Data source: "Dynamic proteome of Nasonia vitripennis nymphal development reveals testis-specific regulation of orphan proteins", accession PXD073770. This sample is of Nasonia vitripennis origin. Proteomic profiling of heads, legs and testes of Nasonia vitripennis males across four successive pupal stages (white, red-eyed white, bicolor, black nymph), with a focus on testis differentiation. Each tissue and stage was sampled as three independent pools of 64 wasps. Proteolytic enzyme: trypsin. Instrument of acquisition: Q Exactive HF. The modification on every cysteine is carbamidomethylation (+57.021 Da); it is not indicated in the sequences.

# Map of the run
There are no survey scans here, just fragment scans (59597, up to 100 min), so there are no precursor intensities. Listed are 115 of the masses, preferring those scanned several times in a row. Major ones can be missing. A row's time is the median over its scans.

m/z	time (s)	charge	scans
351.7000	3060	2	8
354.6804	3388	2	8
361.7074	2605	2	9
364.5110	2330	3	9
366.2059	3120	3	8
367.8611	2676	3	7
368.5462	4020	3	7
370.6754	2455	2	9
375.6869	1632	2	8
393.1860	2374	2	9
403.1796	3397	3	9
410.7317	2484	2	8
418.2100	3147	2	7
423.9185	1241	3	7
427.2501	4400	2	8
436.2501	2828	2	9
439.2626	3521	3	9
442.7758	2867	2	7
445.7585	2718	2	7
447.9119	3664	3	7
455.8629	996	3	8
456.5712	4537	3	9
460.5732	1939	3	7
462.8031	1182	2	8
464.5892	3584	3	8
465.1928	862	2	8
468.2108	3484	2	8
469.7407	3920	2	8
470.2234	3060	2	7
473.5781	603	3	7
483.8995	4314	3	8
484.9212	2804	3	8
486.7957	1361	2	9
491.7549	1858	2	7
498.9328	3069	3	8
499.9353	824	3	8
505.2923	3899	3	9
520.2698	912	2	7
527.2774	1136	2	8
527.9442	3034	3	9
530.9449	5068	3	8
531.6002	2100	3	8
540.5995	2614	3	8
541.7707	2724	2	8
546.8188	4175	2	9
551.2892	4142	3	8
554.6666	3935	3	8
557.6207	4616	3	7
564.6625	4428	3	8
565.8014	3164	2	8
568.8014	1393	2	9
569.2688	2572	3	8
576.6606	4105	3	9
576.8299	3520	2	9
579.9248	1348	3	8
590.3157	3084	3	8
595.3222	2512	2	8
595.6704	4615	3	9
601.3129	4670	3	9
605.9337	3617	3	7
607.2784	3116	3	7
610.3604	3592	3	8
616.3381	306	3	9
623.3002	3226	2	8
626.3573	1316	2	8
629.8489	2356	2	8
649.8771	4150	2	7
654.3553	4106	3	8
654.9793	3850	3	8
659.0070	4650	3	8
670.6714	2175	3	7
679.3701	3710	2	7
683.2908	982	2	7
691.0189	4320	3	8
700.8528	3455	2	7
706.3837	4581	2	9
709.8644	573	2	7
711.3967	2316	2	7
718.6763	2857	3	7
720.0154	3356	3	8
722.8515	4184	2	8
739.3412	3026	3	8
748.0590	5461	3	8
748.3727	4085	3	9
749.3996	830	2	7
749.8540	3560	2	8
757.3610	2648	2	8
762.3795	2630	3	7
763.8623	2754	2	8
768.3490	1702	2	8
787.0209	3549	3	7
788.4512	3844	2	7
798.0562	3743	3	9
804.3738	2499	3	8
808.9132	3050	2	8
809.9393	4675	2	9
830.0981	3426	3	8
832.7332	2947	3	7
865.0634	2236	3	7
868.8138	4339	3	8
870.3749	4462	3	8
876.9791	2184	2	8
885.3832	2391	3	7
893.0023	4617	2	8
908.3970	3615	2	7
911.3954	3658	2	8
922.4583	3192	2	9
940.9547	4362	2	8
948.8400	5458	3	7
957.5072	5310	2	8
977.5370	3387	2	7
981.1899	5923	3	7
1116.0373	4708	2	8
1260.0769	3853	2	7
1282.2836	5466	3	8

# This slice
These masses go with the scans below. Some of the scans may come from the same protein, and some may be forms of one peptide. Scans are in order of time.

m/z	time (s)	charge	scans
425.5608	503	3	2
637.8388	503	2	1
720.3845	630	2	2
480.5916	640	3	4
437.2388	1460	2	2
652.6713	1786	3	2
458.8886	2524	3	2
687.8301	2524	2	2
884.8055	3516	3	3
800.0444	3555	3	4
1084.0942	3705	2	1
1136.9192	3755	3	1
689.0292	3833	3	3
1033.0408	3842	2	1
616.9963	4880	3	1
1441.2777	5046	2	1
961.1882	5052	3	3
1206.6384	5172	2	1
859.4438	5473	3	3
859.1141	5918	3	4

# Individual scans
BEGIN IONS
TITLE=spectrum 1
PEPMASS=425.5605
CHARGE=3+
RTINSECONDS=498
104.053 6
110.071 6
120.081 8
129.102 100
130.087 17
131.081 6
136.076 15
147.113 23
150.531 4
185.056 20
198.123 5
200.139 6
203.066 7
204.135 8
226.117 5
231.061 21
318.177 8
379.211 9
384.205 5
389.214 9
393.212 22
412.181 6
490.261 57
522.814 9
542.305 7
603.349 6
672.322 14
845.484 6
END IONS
Suggested sequence: DDAKNKLTANGK
Probability: 99%
Source protein: Apolipophorins (100120378, A0A7M7G5E8)
Marked peaks: y1-H2O 129.102, y5 490.261, y1 147.113, b7++ 393.212, b2 231.061, y1-NH3 130.087, y4 389.214, y10++ 522.814, y3 318.177, y2 204.135, a2 203.066, y6 603.349, y8 845.484, b4-H2O 412.181, internal-AK 200.139, b7-H2O++ 384.205

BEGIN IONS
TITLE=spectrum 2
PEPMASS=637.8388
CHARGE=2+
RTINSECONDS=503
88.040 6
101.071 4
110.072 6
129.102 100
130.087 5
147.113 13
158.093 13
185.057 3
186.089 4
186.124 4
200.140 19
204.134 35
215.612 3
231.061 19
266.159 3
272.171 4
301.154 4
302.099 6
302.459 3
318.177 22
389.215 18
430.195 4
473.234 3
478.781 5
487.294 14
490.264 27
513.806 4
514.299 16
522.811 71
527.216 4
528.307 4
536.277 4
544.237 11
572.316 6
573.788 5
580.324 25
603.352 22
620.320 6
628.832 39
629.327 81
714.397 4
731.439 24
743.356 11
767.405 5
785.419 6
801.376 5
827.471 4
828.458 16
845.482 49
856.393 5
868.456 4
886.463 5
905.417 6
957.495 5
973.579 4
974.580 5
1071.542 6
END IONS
The same neutral mass as scan 1, in a different charge state and at about the same time. Shared peaks include scan 1's y1, y2, y3, y4, y5, y6, y8 and y10++.
Suggested sequence: DDAKNKLTANGK
Probability: 99%
Source protein: Apolipophorins (100120378, A0A7M7G5E8)
Marked peaks: y1-H2O 129.102, precursor-NH3++ 629.327, y10++ 522.811, y8 845.482, precursor-H2O++ 628.832, y2 204.134, y5 490.264, y11++ 580.324, y7 731.439, y6 603.352, y3 318.177, b2 231.061, internal-AK 200.140, y4 389.215, y8-NH3 828.458, y10-NH3++ 514.299, y9++ 487.294, y1 147.113, internal-AN-CO 158.093, b5 544.237, b10 1071.542, a1 88.040, b3 302.099, b7 785.419, y9-NH3++ 478.781, b7-H2O 767.405, b8 886.463, b9 957.495, y1-NH3 130.087, y10-H2O++ 513.806, b4 430.195, internal-AN 186.089, b8-H2O 868.456, y9 973.579, y3-NH3 301.154, y2-H2O 186.124, b10++ 536.277, y8-H2O 827.471, b5-NH3 527.216, y5-NH3 473.234

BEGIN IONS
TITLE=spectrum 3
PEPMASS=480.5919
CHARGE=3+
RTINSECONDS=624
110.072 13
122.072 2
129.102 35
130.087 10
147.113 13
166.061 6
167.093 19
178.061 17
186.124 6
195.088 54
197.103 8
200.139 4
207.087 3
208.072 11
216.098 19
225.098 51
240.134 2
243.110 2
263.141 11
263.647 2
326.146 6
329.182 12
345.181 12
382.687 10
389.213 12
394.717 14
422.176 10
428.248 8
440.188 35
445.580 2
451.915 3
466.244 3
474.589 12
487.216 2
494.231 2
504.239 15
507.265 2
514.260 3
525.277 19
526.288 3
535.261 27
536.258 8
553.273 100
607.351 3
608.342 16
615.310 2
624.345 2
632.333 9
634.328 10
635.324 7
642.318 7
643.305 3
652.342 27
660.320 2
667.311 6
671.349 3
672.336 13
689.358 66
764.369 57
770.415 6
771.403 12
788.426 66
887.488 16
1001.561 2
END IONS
Suggested sequence: SHTNIVVGKDNQK
Probability: 99%
Source protein: Apolipophorins (100120378, A0A7M7G5E8)
Marked peaks: b5 553.273, y6 689.358, y7 788.426, b2 225.098, y1-H2O 129.102, b4 440.188, b6 652.342, b5-H2O 535.261, internal-TN 216.098, a5 525.277, y8 887.488, y11++ 608.342, y4 504.239, y7++ 394.717, y6-NH3 672.336, y1 147.113, imm H 110.072, y6++ 345.181, y7-NH3 771.403, y3 389.213, precursor-H2O+++ 474.589, internal-TNI 329.182, y1-NH3 130.087, b4-H2O 422.176, b6-H2O 634.328, y5 632.333, internal-TNIV 428.248, a2 197.103, internal-GK 186.124, y7-H2O 770.415, b3 326.146, internal-HTNI 466.244, b2-H2O 207.087, y6-H2O 671.349, a6 624.345, y4-NH3 487.216, y5-NH3 615.310, internal-NQ 243.110

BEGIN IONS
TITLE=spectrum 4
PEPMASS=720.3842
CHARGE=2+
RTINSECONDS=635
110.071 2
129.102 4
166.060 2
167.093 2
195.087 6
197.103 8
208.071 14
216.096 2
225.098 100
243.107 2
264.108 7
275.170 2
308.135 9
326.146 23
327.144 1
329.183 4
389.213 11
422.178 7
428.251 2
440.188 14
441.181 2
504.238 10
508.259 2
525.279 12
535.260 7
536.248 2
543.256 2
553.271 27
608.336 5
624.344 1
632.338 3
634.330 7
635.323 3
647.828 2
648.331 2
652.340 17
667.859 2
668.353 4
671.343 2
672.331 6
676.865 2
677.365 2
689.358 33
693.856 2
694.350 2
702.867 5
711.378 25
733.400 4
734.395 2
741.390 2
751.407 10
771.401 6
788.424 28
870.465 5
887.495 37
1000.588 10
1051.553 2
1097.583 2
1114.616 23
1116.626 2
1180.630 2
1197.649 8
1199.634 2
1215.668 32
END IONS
Same neutral mass as scan 3, in a different charge state and at about the same time. Recurring here: that scan's b6, y3, y4, y5, y6, y7, y8 and y11++.
Suggested sequence: SHTNIVVGKDNQK
Probability: 99%
Source protein: Apolipophorins (100120378, A0A7M7G5E8)
Marked peaks: b2 225.098, y8 887.495, y6 689.358, y11 1215.668, y7 788.424, b5 553.271, precursor-H2O++ 711.378, b3 326.146, y10 1114.616, b6 652.340, b4 440.188, a5 525.279, y3 389.213, y4 504.238, y9 1000.588, b7 751.407, b3-H2O 308.135, y11-H2O 1197.649, a2 197.103, b6-H2O 634.330, b5-H2O 535.260, b4-H2O 422.178, y6-NH3 672.331, y7-NH3 771.401, y8-NH3 870.465, y11++ 608.336, b7-H2O 733.400, y1-H2O 129.102, internal-TNI 329.183, y12-NH3++ 668.353, y5 632.338, y12++ 13C 677.365, y6-H2O 671.343, imm H 110.071, y12++ 676.865, y10-NH3 1097.583, internal-NQ 243.107, internal-TNIV 428.251, y2 275.170, b10 1051.553, y12-H2O++ 667.859, b5-NH3 536.248, internal-TN 216.096, a6 624.344

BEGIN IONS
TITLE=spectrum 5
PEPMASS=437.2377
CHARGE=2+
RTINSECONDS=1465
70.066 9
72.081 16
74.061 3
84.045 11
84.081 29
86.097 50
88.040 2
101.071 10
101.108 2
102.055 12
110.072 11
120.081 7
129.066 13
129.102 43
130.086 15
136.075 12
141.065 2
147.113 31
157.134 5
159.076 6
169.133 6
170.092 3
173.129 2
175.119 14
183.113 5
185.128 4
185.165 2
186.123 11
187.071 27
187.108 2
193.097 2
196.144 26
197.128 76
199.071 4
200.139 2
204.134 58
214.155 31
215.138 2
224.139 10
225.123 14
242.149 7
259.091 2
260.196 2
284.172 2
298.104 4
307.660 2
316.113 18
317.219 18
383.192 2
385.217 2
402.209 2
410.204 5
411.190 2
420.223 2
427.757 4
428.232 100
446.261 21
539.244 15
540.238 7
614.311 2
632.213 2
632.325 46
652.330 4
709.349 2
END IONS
Suggested sequence: QIGEEIGK
Probability: 99%
Source protein: Apolipophorins (100120378, A0A7M7G5E8)
Marked peaks: precursor-H2O++ 428.232, y2 204.134, imm L/I 86.097, y6 632.325, y1-H2O 129.102, a2 214.155, y1 147.113, imm K-NH3 84.081, internal-GE 187.071, y4 446.261, y3 317.219, internal-GEE 316.113, b5-H2O 539.244, y1-NH3 130.086, b2-NH3 225.123, imm E 102.055, imm E-H2O 84.045, y2-H2O 186.123, b2-H2O 224.139, a1 101.071, b2 242.149, internal-GE-CO 159.076, b4-H2O 410.204, b6-H2O 652.330, internal-GEE-H2O 298.104, y6-H2O 614.311, b4-NH3 411.190, y6-H2O++ 307.660, y2-NH3 187.108, internal-EE 259.091, imm K 101.108, b7-H2O 709.349

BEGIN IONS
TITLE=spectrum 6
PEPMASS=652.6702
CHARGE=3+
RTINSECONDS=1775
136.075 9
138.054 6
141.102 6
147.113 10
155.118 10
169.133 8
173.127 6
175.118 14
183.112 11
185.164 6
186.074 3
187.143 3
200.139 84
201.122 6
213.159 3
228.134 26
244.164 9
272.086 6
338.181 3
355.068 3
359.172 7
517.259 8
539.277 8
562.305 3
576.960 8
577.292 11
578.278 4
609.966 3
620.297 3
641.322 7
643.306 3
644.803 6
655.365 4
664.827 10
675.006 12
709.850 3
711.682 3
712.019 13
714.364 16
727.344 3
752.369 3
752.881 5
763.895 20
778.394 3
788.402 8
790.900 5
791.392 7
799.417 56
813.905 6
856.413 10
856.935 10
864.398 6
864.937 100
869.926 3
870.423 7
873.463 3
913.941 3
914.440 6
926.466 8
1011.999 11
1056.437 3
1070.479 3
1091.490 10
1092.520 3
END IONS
Suggested sequence: NIMAVVNHHREHLTER
Probability: 90%
Source protein: Apolipophorins (100120378, A0A7M7G5E8)
Marked peaks: y14++ 864.937, a2 200.139, y13++ 799.417, b2 228.134, y12++ 763.895, y11++ 714.364, y1 175.118, y14+++ 13C 577.292, y10++ 664.827, y8++ 539.277, y14+++ 576.960, b3 359.172, y13-NH3++ 790.900

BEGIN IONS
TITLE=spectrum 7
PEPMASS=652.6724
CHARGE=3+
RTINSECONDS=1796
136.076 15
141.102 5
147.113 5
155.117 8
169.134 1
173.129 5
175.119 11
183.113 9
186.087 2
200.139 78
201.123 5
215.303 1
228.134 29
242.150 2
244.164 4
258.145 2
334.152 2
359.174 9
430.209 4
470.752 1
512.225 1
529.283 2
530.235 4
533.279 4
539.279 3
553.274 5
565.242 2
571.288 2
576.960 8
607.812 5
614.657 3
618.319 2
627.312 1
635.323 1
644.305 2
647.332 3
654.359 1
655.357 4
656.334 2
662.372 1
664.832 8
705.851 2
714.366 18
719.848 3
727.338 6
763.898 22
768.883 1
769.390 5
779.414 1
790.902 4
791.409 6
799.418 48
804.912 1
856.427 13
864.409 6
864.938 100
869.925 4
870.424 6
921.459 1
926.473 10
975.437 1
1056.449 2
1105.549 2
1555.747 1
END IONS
Same precursor as scan 6 and at about the same time. Shared peaks include that scan's y1, y8++, y10++, y11++, y12++, y13++, y14++ and y14+++.
Suggested sequence: NIMAVVNHHREHLTER
Probability: 99%
Source protein: Apolipophorins (100120378, A0A7M7G5E8)
Marked peaks: y14++ 864.938, a2 200.139, y13++ 799.418, b2 228.134, y12++ 763.898, y11++ 714.366, y14-NH3++ 856.427, y1 175.119, b3 359.174, y14+++ 576.960, y10++ 664.832, y13-NH3++ 13C 791.409, y9++ 607.812, y13-NH3++ 790.902, y5 655.357, b4 430.209, y13+++ 533.279, y15+++ 614.657, y8++ 539.279, y11-NH3++ 705.851, b5 529.283, y7++ 470.752

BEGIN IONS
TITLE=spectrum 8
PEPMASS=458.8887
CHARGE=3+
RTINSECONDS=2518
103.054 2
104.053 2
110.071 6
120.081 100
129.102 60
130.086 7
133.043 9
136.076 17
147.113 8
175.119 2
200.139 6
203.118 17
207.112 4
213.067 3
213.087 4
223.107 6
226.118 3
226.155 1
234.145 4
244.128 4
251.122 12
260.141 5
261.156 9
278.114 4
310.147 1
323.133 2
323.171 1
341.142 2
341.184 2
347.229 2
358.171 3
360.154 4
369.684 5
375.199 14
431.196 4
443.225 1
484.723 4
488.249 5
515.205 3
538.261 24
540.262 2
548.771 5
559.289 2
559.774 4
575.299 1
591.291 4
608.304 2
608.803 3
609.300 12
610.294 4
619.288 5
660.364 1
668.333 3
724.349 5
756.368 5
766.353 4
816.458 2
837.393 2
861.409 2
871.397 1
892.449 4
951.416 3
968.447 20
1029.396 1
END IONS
Suggested sequence: FMKPDFAYNNK
Probability: 99%
Source protein: Apolipophorins (100120378, A0A7M7G5E8)
Marked peaks: imm F 120.081, y1-H2O 129.102, y4 538.261, y8 968.447, imm Y 136.076, y3 375.199, y5 609.300, a2 251.122, y2 261.156, y1 147.113, y1-NH3 130.086, y6 756.368, b5 619.288, y9++ 548.771, internal-MK 260.141, internal-KPDF 488.249, internal-PD 213.087, y2-NH3 244.128, internal-YN 278.114, b6 766.353, a5 591.291, y8++ 484.723, internal-PDF 360.154, y3-NH3 358.171, y8-NH3 951.416, y9-NH3++ 540.262, b7 837.393, internal-KPD 341.184, imm M 104.053, b5++ 310.147, y7 871.397, internal-KP 226.155

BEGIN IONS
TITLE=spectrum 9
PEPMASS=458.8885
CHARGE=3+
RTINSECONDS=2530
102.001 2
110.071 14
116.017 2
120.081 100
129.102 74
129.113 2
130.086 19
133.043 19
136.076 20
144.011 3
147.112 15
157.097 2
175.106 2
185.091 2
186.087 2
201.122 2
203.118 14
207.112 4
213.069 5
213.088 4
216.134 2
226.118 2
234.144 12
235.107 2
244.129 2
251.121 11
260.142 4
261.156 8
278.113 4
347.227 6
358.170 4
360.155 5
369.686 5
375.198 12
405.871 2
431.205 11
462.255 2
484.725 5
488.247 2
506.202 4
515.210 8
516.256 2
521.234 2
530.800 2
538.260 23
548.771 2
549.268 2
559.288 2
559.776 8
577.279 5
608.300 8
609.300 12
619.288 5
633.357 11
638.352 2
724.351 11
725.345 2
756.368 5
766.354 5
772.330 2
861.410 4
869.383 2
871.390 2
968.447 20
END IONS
The same precursor as scan 8 and at about the same time. The peaks in common include scan 8's y3, y4, y5, y6, y7, y8, y8++ and y9++.
Suggested sequence: FMKPDFAYNNK
Probability: 99%
Source protein: Apolipophorins (100120378, A0A7M7G5E8)
Marked peaks: imm F 120.081, y1-H2O 129.102, y4 538.260, y8 968.447, imm Y 136.076, y1-NH3 130.086, y1 147.112, y5 609.300, y3 375.198, a2 251.121, y2 261.156, b6 766.354, b5 619.288, y6 756.368, internal-PDF 360.155, y8++ 484.725, y3-NH3 358.170, internal-MK 260.142, internal-AY-CO 207.112, internal-PD 213.088, internal-YN 278.113, y2-NH3 244.129, internal-KPDF 488.247, y9++ 13C 549.268, y9++ 548.771, internal-AY 235.107, internal-PD-CO 185.091, y7 871.390, y4-NH3 521.234

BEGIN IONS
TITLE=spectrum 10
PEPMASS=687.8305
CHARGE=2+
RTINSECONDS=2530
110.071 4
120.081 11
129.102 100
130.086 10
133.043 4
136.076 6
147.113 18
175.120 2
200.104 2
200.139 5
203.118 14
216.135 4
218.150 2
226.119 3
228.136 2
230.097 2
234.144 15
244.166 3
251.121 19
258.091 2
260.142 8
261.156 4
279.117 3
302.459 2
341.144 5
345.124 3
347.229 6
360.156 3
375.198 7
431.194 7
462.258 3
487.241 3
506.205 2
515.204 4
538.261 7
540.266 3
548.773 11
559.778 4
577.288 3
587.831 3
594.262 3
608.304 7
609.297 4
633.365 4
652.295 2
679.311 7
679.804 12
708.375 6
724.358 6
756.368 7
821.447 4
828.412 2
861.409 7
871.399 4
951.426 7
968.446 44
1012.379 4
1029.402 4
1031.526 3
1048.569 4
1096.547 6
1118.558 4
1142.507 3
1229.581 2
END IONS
The same neutral mass as scan 8, in a different charge state and at about the same time. Recurring here: scan 8's y2, y3, y4, y5, y6, y7, y8 and y9++.
Suggested sequence: FMKPDFAYNNK
Probability: 99%
Source protein: Apolipophorins (100120378, A0A7M7G5E8)
Marked peaks: y1-H2O 129.102, y8 968.446, a2 251.121, y1 147.113, imm F 120.081, y9++ 548.773, y1-NH3 130.086, y4 538.261, y8-NH3 951.426, y3 375.198, y6 756.368, precursor-NH3++ 679.311, internal-PDFA 431.194, imm Y 136.076, y9 1096.547, y5 609.297, y2 261.156, y7 871.399, internal-PDF 360.156, b2 279.117, b4-NH3 487.241, y9-NH3++ 540.266

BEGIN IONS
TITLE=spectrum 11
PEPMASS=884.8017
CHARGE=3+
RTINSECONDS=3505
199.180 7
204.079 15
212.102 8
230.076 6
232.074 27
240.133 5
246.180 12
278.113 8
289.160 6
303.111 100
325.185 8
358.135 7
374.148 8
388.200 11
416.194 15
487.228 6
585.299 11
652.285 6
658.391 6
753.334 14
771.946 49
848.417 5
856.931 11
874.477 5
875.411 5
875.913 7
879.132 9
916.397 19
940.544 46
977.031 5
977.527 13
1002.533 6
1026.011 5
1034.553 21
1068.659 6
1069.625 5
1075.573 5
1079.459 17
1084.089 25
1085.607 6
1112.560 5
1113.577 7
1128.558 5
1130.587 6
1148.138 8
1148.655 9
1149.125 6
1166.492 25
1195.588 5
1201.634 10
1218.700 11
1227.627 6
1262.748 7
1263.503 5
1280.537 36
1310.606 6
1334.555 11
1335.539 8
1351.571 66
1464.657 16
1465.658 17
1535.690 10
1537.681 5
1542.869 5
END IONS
Suggested sequence: DNQKVDTEFSILGHKPVAANLEVK
Probability: 90%
Source protein: Apolipophorins (100120378, A0A7M7G5E8)
Marked peaks: y9 940.544, y20++ 1084.089, y19++ 1034.553, y2 246.180, b15++ 856.931, b5 585.299, precursor-NH3+++ 879.132, y21++ 1148.138, b3 358.135, b21-H2O++ 1130.587, b2 230.076, b15-NH3++ 848.417, y20-NH3++ 1075.573

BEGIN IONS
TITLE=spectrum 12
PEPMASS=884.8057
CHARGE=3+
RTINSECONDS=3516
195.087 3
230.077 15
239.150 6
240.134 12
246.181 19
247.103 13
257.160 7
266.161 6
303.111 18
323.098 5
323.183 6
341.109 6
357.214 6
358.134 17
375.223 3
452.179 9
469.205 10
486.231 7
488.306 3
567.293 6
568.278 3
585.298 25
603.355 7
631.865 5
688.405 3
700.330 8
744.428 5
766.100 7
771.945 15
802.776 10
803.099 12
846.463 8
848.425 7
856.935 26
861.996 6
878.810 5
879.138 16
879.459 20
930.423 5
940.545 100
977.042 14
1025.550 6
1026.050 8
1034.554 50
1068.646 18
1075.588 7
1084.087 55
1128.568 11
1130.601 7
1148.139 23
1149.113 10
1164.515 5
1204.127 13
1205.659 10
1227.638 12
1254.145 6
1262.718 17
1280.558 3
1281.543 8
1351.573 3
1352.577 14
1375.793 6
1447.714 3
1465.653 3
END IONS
Same precursor as scan 11 and at about the same time. The peaks in common include scan 11's b3, b5, b15++, y2, y9, y19++, y20++ and y21++.
Suggested sequence: DNQKVDTEFSILGHKPVAANLEVK
Probability: 99%
Source protein: Apolipophorins (100120378, A0A7M7G5E8)
Marked peaks: y9 940.545, y20++ 1084.087, y19++ 1034.554, b15++ 856.935, b5 585.298, y21++ 1148.139, y2 246.181, y10 1068.646, y12 1262.718, b3 358.134, precursor-NH3+++ 879.138, b2 230.077, y18++ 977.042, b22++ 1204.127, b4-NH3 469.205, y19-H2O++ 13C 1026.050, b6 700.330, y23+++ 846.463, b15-NH3++ 848.425, y20-NH3++ 1075.588, b4 486.231, internal-QK 257.160, b21-H2O++ 1130.601, y11++ 603.355, internal-HK 266.161, internal-GHK 323.183, b5-H2O 567.293, y13 1375.793, y16++ 861.996, y19-H2O++ 1025.550, y3-H2O 357.214, b3-NH3 341.109, y12++ 631.865, precursor-H2O+++ 878.810, b10 1164.515, b8 930.423, y7 744.428, b5-NH3 568.278, internal-GH 195.087, y13++ 688.405, b13 1447.714, y4 488.306, y3 375.223

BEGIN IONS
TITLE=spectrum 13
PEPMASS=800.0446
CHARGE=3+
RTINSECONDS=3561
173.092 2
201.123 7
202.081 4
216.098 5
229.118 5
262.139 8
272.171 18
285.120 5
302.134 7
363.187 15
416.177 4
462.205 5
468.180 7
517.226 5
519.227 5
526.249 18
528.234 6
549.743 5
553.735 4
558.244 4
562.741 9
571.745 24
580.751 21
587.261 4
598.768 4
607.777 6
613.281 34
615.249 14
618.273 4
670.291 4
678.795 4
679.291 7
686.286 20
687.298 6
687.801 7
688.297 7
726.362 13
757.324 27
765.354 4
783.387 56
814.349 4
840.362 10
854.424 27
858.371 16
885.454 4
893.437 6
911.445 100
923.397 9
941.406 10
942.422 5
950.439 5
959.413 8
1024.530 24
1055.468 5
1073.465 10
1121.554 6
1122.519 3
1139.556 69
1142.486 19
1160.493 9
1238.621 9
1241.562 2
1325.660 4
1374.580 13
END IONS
Suggested sequence: SDQHFAATTNSVDLGAGLSYTDK
Probability: 99%
Source protein: Apolipophorins (100120378, A0A7M7G5E8)
Marked peaks: y9 911.445, y11 1139.556, y7 783.387, y5 613.281, y8 854.424, b7 757.324, y10 1024.530, b11-H2O++ 571.745, b11++ 580.751, b6 686.286, b11-H2O 1142.486, y4 526.249, b8 858.371, y3 363.187, b5 615.249, y6 726.362, b13 1374.580, b10 1073.465, b9-H2O 941.406, b8-H2O 840.362, y12 1238.621, b11 1160.493, y2 262.139, b9 959.413, b13-NH3++ 679.291, b4 468.180, b13++ 13C 688.297, internal-SVD 302.134, internal-LS 201.123, b13++ 687.801, b10-H2O++ 528.234, y11-H2O 1121.554, internal-TN 216.098, internal-DL 229.118, internal-NSVD 416.177, internal-NS 202.081, b13-H2O++ 678.795, y13 1325.660, y11-NH3 1122.519, y3-H2O++ 173.092, b12-H2O 1241.562

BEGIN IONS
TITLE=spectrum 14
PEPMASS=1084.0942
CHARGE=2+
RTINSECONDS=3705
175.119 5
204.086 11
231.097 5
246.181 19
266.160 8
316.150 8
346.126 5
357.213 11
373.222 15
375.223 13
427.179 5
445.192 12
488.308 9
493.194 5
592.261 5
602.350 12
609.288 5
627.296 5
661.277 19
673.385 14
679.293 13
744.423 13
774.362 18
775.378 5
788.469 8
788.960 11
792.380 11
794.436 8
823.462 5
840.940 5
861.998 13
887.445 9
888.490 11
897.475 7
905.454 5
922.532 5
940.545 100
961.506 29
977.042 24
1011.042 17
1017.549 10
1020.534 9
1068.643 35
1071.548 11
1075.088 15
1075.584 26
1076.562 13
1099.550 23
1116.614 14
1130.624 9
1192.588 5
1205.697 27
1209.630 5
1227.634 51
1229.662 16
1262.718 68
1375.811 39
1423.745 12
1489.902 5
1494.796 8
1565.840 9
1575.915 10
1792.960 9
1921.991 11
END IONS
Relative to scan 12, this peptide measures about 485.22 Da lighter. Shared peaks include that scan's y4, y7, y9, y10, y12, y13, y16++ and y18++. Moved by the same mass, divided by the ion's charge: that scan's b8 to 445.192 (b4 here), b10 to 679.293 (b6 here), b22++ to 961.506 (b18++ here).
Suggested sequence: VDTEFSILGHKPVAANLEVK
Probability: 99%
Source protein: Apolipophorins (100120378, A0A7M7G5E8)
Marked peaks: y9 940.545, y12 1262.718, b11 1227.634, y13 1375.811, y10 1068.643, b18++ 961.506, y11 1205.697, precursor-NH3++ 1075.584, y18++ 977.042, b10 1099.550, y2 246.181, b6-H2O 661.277, b7-H2O 774.362, b19++ 1011.042, precursor-H2O++ 1075.088, y6 673.385, y7 744.423, y16++ 861.998, b6 679.293, y3 375.223, y5 602.350, b4 445.192, b13 1423.745, b7 792.380, a10 1071.548, y3-H2O 357.213, b18 1921.991, y15 1575.915, y4 488.308, b15 1565.840, b8-H2O 887.445, b17 1792.960, y15++ 788.469, internal-HK 266.160, b14 1494.796, b3 316.150, b8 905.454, internal-DTE 346.126, b5 592.261, internal-TE 231.097, y9-H2O 922.532, b4-H2O 427.179, b11-H2O 1209.630, internal-DTEF 493.194

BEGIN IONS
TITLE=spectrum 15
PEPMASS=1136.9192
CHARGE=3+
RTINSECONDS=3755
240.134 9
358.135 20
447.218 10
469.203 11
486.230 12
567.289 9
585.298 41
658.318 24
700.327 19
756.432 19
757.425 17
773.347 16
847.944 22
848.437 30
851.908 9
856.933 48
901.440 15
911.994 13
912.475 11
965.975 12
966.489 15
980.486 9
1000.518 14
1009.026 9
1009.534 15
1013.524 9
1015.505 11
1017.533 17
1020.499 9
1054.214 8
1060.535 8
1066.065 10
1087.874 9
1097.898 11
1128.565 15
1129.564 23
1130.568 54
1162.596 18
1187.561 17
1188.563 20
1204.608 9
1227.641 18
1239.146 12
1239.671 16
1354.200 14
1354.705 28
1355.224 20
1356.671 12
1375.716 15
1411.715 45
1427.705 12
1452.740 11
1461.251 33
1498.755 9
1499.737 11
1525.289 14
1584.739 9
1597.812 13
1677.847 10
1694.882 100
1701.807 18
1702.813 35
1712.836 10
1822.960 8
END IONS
Suggested sequence: DNQKVDTEFSILGHKPVAANLEVKDYNSFK via the M+2 peak
Probability: 99%
Source protein: Apolipophorins (100120378, A0A7M7G5E8)
Marked peaks: y15 1694.882, precursor-NH3+++ 1130.568, b15++ 856.933, y25++ 1411.715, b5 585.298, y26++ 1461.251, b15-NH3++ 848.437, y24++ 13C 1354.705, y5 658.318, y9 1129.564, y15++ 847.944, b3 358.135, b6 700.327, b19-NH3++ 1017.533, y6 773.347, y7 901.440, y18++ 13C 1009.534, y27++ 1525.289, y24++ 1354.200, y8 1000.518, y16++ 911.994, y14 1597.812, y11 1356.671, y12 1427.705, y22++ 1239.146, b4 486.230, y29+++ 1097.898, y26-NH3++ 1452.740, b4-NH3 469.203, y15-NH3 1677.847, b15 1712.836, y18++ 1009.026, y13 1498.755, b5-H2O 567.289, b14 1584.739, y16 1822.960

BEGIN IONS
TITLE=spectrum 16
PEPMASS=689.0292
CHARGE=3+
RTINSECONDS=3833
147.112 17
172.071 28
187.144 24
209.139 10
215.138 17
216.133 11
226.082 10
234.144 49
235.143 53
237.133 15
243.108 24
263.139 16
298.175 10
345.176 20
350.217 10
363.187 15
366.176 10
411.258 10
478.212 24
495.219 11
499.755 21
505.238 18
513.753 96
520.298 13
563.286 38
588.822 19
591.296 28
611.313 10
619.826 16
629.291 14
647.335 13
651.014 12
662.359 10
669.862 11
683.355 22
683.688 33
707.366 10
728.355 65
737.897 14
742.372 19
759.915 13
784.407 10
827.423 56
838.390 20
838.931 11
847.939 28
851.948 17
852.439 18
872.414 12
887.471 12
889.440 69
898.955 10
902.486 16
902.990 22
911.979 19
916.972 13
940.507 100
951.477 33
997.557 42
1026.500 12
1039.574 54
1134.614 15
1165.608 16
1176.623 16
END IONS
Suggested sequence: NGAKEELFHVLVHLDESK
Probability: 99%
Source protein: Apolipophorins (100120378, A0A7M7G5E8)
Marked peaks: y8 940.507, b9++ 513.753, b8 889.440, y6 728.355, y7 827.423, y9 1039.574, y2 234.144, b10++ 563.286, b17-NH3++ 951.477, precursor-NH3+++ 13C 683.688, y5 591.296, y14++ 847.939, b2 172.071, y4 478.212, b3 243.108, precursor-NH3+++ 683.355, y15-H2O++ 902.990, y3-H2O 345.176, y10++ 588.822, b7 742.372, y15++ 911.979, b9-NH3++ 505.238, b15++ 851.948, y1 147.112, b11++ 619.826, y10 1176.623, y3 363.187, internal-HV 237.133, b6 629.291, b13++ 737.897, y17+++ 651.014, b8-NH3 872.414, b9 1026.500, internal-HLDE 495.219, y14-H2O++ 838.931, y2-H2O 216.133, y11++ 662.359, internal-HVL 350.217, internal-HV-CO 209.139, internal-HLD 366.176, b3-NH3 226.082, b11-NH3++ 611.313

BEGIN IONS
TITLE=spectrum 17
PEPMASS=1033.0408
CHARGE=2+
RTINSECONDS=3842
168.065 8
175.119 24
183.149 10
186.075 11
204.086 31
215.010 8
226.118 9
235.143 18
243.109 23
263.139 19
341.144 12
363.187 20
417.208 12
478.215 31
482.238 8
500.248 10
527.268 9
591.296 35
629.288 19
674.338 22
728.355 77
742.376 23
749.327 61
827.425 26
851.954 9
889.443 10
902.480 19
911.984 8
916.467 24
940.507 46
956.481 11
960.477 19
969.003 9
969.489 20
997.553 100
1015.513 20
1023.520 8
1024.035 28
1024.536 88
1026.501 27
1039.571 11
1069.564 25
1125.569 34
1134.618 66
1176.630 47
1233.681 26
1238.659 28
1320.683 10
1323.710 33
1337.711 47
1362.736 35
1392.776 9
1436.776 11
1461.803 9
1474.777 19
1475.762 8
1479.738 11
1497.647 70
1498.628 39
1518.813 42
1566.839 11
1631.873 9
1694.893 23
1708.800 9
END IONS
The same neutral mass as scan 16, at another charge and at about the same time. The peaks in common include that scan's y4, y5, y6, y7, y8, y9, y10 and y15++.
Suggested sequence: NGAKEELFHVLVHLDESK
Probability: 99%
Source protein: Apolipophorins (100120378, A0A7M7G5E8)
Marked peaks: precursor-NH3++ 1024.536, y6 728.355, b12 1337.711, y10 1176.630, y8 940.507, y5 591.296, b10 1125.569, y11 1323.710, y4 478.215, b11 1238.659, precursor-H2O++ 1024.035, b9 1026.501, y7 827.425, b16++ 916.467, b7 742.376, b3 243.109, y14 1694.893, y3 363.187, b6 629.288, b13 1474.777, y9 1039.571, y12 1436.776, b8 889.443, b5 500.248, b12-NH3 1320.683, b15++ 851.954, b5-H2O 482.238, y15++ 911.984

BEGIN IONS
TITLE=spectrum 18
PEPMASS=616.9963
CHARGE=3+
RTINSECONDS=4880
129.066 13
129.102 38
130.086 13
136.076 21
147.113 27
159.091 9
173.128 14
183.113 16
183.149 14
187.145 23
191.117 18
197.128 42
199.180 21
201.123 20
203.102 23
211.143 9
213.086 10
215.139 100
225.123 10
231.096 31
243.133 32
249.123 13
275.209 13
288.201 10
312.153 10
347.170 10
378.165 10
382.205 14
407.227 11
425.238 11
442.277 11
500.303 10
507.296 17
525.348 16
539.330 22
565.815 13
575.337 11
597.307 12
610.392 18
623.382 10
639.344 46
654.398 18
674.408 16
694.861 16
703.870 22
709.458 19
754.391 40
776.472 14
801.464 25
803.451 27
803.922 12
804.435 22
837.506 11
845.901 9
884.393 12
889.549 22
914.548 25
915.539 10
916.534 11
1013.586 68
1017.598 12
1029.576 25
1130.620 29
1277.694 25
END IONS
Suggested sequence: EIVTEFTDLFEHLKK
Probability: 99%
Source protein: Apolipophorins (100120378, A0A7M7G5E8)
Marked peaks: a2 215.139, y10++ 639.344, y12++ 754.391, y1-H2O 129.102, b2 243.133, internal-TE 231.096, y9 1130.620, y1 147.113, y8 1029.576, y10 1277.694, y7 914.548, y6 801.464, internal-TE-CO 203.102, y11++ 703.870, internal-VT 201.123, y5 654.398, internal-VT-H2O 183.113, y4 525.348, y11-H2O++ 694.861, internal-VT-CO 173.128, y1-NH3 130.086, internal-FT 249.123, y2 275.209, y9++ 565.815, y13++ 803.922, b4-H2O 425.238, internal-TEF 378.165, internal-TE-H2O 213.086, b2-H2O 225.123
Likely also present: TLKLPGVQPLEVLESVK/3 at m/z 617.37, with y5 575.337, b6 610.392, y6 674.408, b7 709.458, y7 803.451, y8 916.534, y9 1013.586

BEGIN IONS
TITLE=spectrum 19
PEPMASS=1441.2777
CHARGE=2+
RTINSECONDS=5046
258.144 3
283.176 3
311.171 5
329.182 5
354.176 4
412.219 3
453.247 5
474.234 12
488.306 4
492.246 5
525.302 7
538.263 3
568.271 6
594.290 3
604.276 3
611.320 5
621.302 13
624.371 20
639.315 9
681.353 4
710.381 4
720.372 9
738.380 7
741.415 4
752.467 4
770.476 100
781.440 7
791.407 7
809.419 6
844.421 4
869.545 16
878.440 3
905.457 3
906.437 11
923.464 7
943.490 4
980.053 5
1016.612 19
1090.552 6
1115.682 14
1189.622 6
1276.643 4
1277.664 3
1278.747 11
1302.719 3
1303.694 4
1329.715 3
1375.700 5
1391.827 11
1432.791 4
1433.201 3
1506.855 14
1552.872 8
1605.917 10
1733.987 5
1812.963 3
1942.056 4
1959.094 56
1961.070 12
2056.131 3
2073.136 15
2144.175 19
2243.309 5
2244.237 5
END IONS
Suggested sequence: SLGAYFVANPQQVDLYVFVPGKELVK
Probability: 99%
Source protein: Apolipophorins (100120378, A0A7M7G5E8)
Marked peaks: y7 770.476, y17 1959.094, internal-PGKELV 624.371, y19 2144.175, y9 1016.612, y8 869.545, y18 2073.136, y10 1115.682, y13 1506.855, b6-H2O 621.302, b5-H2O 474.234, y12 1391.827, y11 1278.747, b9-NH3 906.437, y14 1605.917, b7-H2O 720.372, b6 639.315, b7 738.380, b9 923.464, b8-H2O 791.407, internal-PGKEL 525.302, b8 809.419, internal-PQQVD 568.271, y15 1733.987, b13 1375.700, y17++ 980.053, b5 492.246, a6 611.320, b4-H2O 311.171, internal-PQQV 453.247, b4 329.182, internal-PQQ 354.176, y7-H2O 752.467, b12 1276.643, y4 488.306, y23-H2O++ 1303.694, y17-NH3 1942.056, internal-PQQVDL 681.353, b3 258.144, internal-PGK 283.176, internal-PGKE 412.219, b9-H2O 905.457

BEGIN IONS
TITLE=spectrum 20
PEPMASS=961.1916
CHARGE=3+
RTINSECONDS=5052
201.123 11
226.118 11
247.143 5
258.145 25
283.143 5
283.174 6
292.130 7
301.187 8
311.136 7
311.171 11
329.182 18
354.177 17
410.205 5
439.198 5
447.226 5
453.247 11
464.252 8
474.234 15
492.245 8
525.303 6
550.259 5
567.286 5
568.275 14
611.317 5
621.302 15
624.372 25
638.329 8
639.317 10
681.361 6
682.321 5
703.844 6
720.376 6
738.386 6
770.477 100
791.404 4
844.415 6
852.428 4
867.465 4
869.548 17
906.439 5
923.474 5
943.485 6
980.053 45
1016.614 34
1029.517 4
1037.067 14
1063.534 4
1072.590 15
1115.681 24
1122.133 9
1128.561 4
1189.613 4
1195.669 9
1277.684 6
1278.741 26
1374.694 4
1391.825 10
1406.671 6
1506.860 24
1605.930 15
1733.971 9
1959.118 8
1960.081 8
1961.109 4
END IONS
Same neutral mass as scan 19, at another charge and at about the same time. Recurring here: scan 19's y10, y11, y12, y13, y14, y15, y17 and y17++.
Suggested sequence: SLGAYFVANPQQVDLYVFVPGKELVK
Probability: 99%
Source protein: Apolipophorins (100120378, A0A7M7G5E8)
Marked peaks: y7 770.477, y17++ 980.053, y9 1016.614, y11 1278.741, b3 258.145, internal-PGKELV 624.372, y10 1115.681, y13 1506.860, b4 329.182, internal-PQQ 354.177, y8 869.548, b5-H2O 474.234, y14 1605.930, y19++ 1072.590, b6-H2O 621.302, internal-PQQVD 568.275, y18++ 1037.067, b2 201.123, internal-PQQV 453.247, b4-H2O 311.171, internal-PQ 226.118, y12 1391.825, b6 639.317, y20++ 1122.133, y21++ 1195.669, y15 1733.971, y17 1959.118, b5 492.245, a4 301.187, a5 464.252, internal-GAY 292.130, b7-H2O 720.376, b7 738.386, internal-PGKEL 525.303, internal-PQQVDL 681.361, internal-PGK 283.174, a6 611.317, b9-NH3 906.439, internal-YFV 410.205, b9 923.474, internal-FV 247.143, internal-ANP 283.143, internal-GAYF 439.198, b8-H2O 791.404

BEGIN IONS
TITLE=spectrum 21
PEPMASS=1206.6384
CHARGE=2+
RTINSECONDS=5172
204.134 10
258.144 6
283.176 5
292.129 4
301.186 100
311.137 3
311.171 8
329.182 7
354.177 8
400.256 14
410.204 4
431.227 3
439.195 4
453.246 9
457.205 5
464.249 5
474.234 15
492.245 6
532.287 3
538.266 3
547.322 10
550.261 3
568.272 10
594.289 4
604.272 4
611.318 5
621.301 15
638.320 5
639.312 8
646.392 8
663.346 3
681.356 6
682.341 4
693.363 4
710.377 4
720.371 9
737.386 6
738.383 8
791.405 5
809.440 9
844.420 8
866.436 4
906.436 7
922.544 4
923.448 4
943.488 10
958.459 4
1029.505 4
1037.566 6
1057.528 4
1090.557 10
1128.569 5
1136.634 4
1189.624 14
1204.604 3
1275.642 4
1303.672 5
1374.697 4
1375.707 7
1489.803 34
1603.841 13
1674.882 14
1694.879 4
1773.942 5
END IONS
Against scan 19, the neutral mass is about 469.28 Da lighter. Shared peaks include scan 19's b3, b4, b5, b6, b7 and b13. Shifted by that mass: scan 19's y9 to 547.322 (y5 here), y10 to 646.392 (y6 here), y12 to 922.544 (y8 here), y13 to 1037.566 (y9 here), y14 to 1136.634 (y10 here).
Suggested sequence: SLGAYFVANPQQVDLYVFVPGK
Probability: 99%
Source protein: Apolipophorins (100120378, A0A7M7G5E8)
Marked peaks: y3 301.186, y13 1489.803, b6-H2O 621.301, b5-H2O 474.234, y15 1674.882, y4 400.256, internal-PQQVD 568.272, y2 204.134, y5 547.322, internal-PQQV 453.246, b7-H2O 720.371, b4-H2O 311.171, b6 639.312, b7 738.383, y6 646.392, internal-PQQ 354.177, b9-NH3 906.436, b4 329.182, b13 1375.707, b5 492.245, b3 258.144, y9 1037.566, internal-PQQVDL 681.356, a6 611.318, b8-H2O 791.405, a5 464.249, y3-H2O 283.176, y16 1773.942, y8 922.544, internal-YFV 410.204, y10 1136.634, internal-GAYF 439.195, internal-GAY 292.129, internal-YF 311.137

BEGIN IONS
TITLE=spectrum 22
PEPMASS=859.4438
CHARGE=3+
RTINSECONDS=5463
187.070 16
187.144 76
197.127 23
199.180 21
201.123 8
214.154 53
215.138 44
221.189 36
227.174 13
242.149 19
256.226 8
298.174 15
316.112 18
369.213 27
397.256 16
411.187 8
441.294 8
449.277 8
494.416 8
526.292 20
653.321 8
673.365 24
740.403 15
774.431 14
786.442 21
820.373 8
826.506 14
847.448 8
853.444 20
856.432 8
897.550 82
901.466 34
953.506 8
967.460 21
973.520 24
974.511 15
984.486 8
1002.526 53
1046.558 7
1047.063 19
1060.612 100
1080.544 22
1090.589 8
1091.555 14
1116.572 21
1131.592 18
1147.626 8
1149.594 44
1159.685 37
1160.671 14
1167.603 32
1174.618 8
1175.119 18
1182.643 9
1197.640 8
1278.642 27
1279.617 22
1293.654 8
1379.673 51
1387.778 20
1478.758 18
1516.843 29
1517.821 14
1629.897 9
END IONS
Suggested sequence: Q[+0.9840]IGEEIGKEIVTEFTDLFEHLK
Probability: 85%
Also possible: QIGEEIGKEIVTEFTDLFEHLK via the M+1 peak [10%]
Deamidation and a 13C precursor both add about 1 Da.
Source protein: Apolipophorins (100120378, A0A7M7G5E8)
Marked peaks (first sequence): y8 1002.526, y11 1379.673, a2 215.138, y9 1149.594, y7 901.466, y20++ 1167.603, y10 1278.642, y5 673.365, b10-H2O 1080.544, y6 786.442, b9-H2O 967.460, y4 526.292, precursor-H2O+++ 853.444, y12 1478.758, internal-GEE 316.112, y9-H2O 1131.592, y3 397.256, y16++ 953.506, b6-H2O 653.321, b8 856.432, b11 1197.640, b4-H2O 411.187

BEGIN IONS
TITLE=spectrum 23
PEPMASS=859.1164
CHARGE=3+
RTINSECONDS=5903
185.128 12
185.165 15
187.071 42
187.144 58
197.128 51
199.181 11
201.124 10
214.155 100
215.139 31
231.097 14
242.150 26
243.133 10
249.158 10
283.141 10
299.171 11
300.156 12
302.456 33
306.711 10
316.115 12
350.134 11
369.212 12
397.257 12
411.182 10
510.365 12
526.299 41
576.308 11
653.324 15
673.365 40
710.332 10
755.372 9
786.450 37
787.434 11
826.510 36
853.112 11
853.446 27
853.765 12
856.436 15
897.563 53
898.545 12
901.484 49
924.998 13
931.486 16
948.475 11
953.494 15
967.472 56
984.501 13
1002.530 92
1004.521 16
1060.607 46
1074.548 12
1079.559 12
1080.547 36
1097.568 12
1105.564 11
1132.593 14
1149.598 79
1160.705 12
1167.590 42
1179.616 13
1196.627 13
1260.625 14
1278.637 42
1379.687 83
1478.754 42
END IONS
Compared with scan 22, the neutral mass is about 0.98 Da lighter. Recurring here: that scan's y7, y8, y9, y10, y11, y12, y16++ and y20++.
Suggested sequence: QIGEEIGKEIVTEFTDLFEHLK
Probability: 99%
Source protein: Apolipophorins (100120378, A0A7M7G5E8)
Marked peaks: a2 214.155, y8 1002.530, y11 1379.687, y9 1149.598, b9-NH3 967.472, y7 901.484, y12 1478.754, y10 1278.637, internal-GE 187.071, y20++ 1167.590, y4 526.299, y5 673.365, y6 786.450, b10-NH3 1080.547, internal-EI-CO 215.139, precursor-NH3+++ 853.446, b2 242.150, y16++ 953.494, b6-NH3 653.324, y10-H2O 1260.625, internal-TE 231.097, b11-NH3 1179.616, b9 984.501, y15++ 924.998, b10-H2O 1079.559, y3 397.257, internal-GEE 316.115, internal-IGE 300.156, b10 1097.568, y18++ 1074.548, b3 299.171, precursor-H2O+++ 853.112, internal-EI 243.133, internal-VT 201.124, b4-NH3 411.182, b7-NH3 710.332

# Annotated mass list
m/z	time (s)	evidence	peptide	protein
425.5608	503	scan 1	DDAKNKLTANGK	Apolipophorins (A0A7M7G5E8)
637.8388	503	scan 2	DDAKNKLTANGK	Apolipophorins (A0A7M7G5E8)
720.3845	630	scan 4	SHTNIVVGKDNQK	Apolipophorins (A0A7M7G5E8)
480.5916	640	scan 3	SHTNIVVGKDNQK	Apolipophorins (A0A7M7G5E8)
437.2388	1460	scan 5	QIGEEIGK	Apolipophorins (A0A7M7G5E8)
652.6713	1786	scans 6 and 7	NIMAVVNHHREHLTER	Apolipophorins (A0A7M7G5E8)
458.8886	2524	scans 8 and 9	FMKPDFAYNNK	Apolipophorins (A0A7M7G5E8)
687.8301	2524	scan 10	FMKPDFAYNNK	Apolipophorins (A0A7M7G5E8)
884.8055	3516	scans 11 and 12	DNQKVDTEFSILGHKPVAANLEVK	Apolipophorins (A0A7M7G5E8)
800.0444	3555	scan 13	SDQHFAATTNSVDLGAGLSYTDK	Apolipophorins (A0A7M7G5E8)
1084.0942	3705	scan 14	VDTEFSILGHKPVAANLEVK	Apolipophorins (A0A7M7G5E8)
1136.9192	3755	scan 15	DNQKVDTEFSILGHKPVAANLEVKDYNSFK via the M+2 peak	Apolipophorins (A0A7M7G5E8)
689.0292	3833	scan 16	NGAKEELFHVLVHLDESK	Apolipophorins (A0A7M7G5E8)
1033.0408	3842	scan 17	NGAKEELFHVLVHLDESK	Apolipophorins (A0A7M7G5E8)
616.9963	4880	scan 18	EIVTEFTDLFEHLKK	Apolipophorins (A0A7M7G5E8)
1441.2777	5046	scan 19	SLGAYFVANPQQVDLYVFVPGKELVK	Apolipophorins (A0A7M7G5E8)
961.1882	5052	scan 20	SLGAYFVANPQQVDLYVFVPGKELVK	Apolipophorins (A0A7M7G5E8)
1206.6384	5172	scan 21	SLGAYFVANPQQVDLYVFVPGK	Apolipophorins (A0A7M7G5E8)
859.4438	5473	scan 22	Q[+0.9840]IGEEIGKEIVTEFTDLFEHLK	Apolipophorins (A0A7M7G5E8)
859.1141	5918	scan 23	QIGEEIGKEIVTEFTDLFEHLK	Apolipophorins (A0A7M7G5E8)

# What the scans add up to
- Scans 1, 2, 3, 4, 5, 6, 7, 8, 9, 10, 11, 12, 13, 14, 15, 16, 17, 18, 19, 20, 21, 22 and 23: 14 peptides of Apolipophorins (100120378, A0A7M7G5E8). These scans cover residues 2290-2312, 2318-2382, 2389-2400, 2416-2460 and 2466-2488 of its 3385 residues.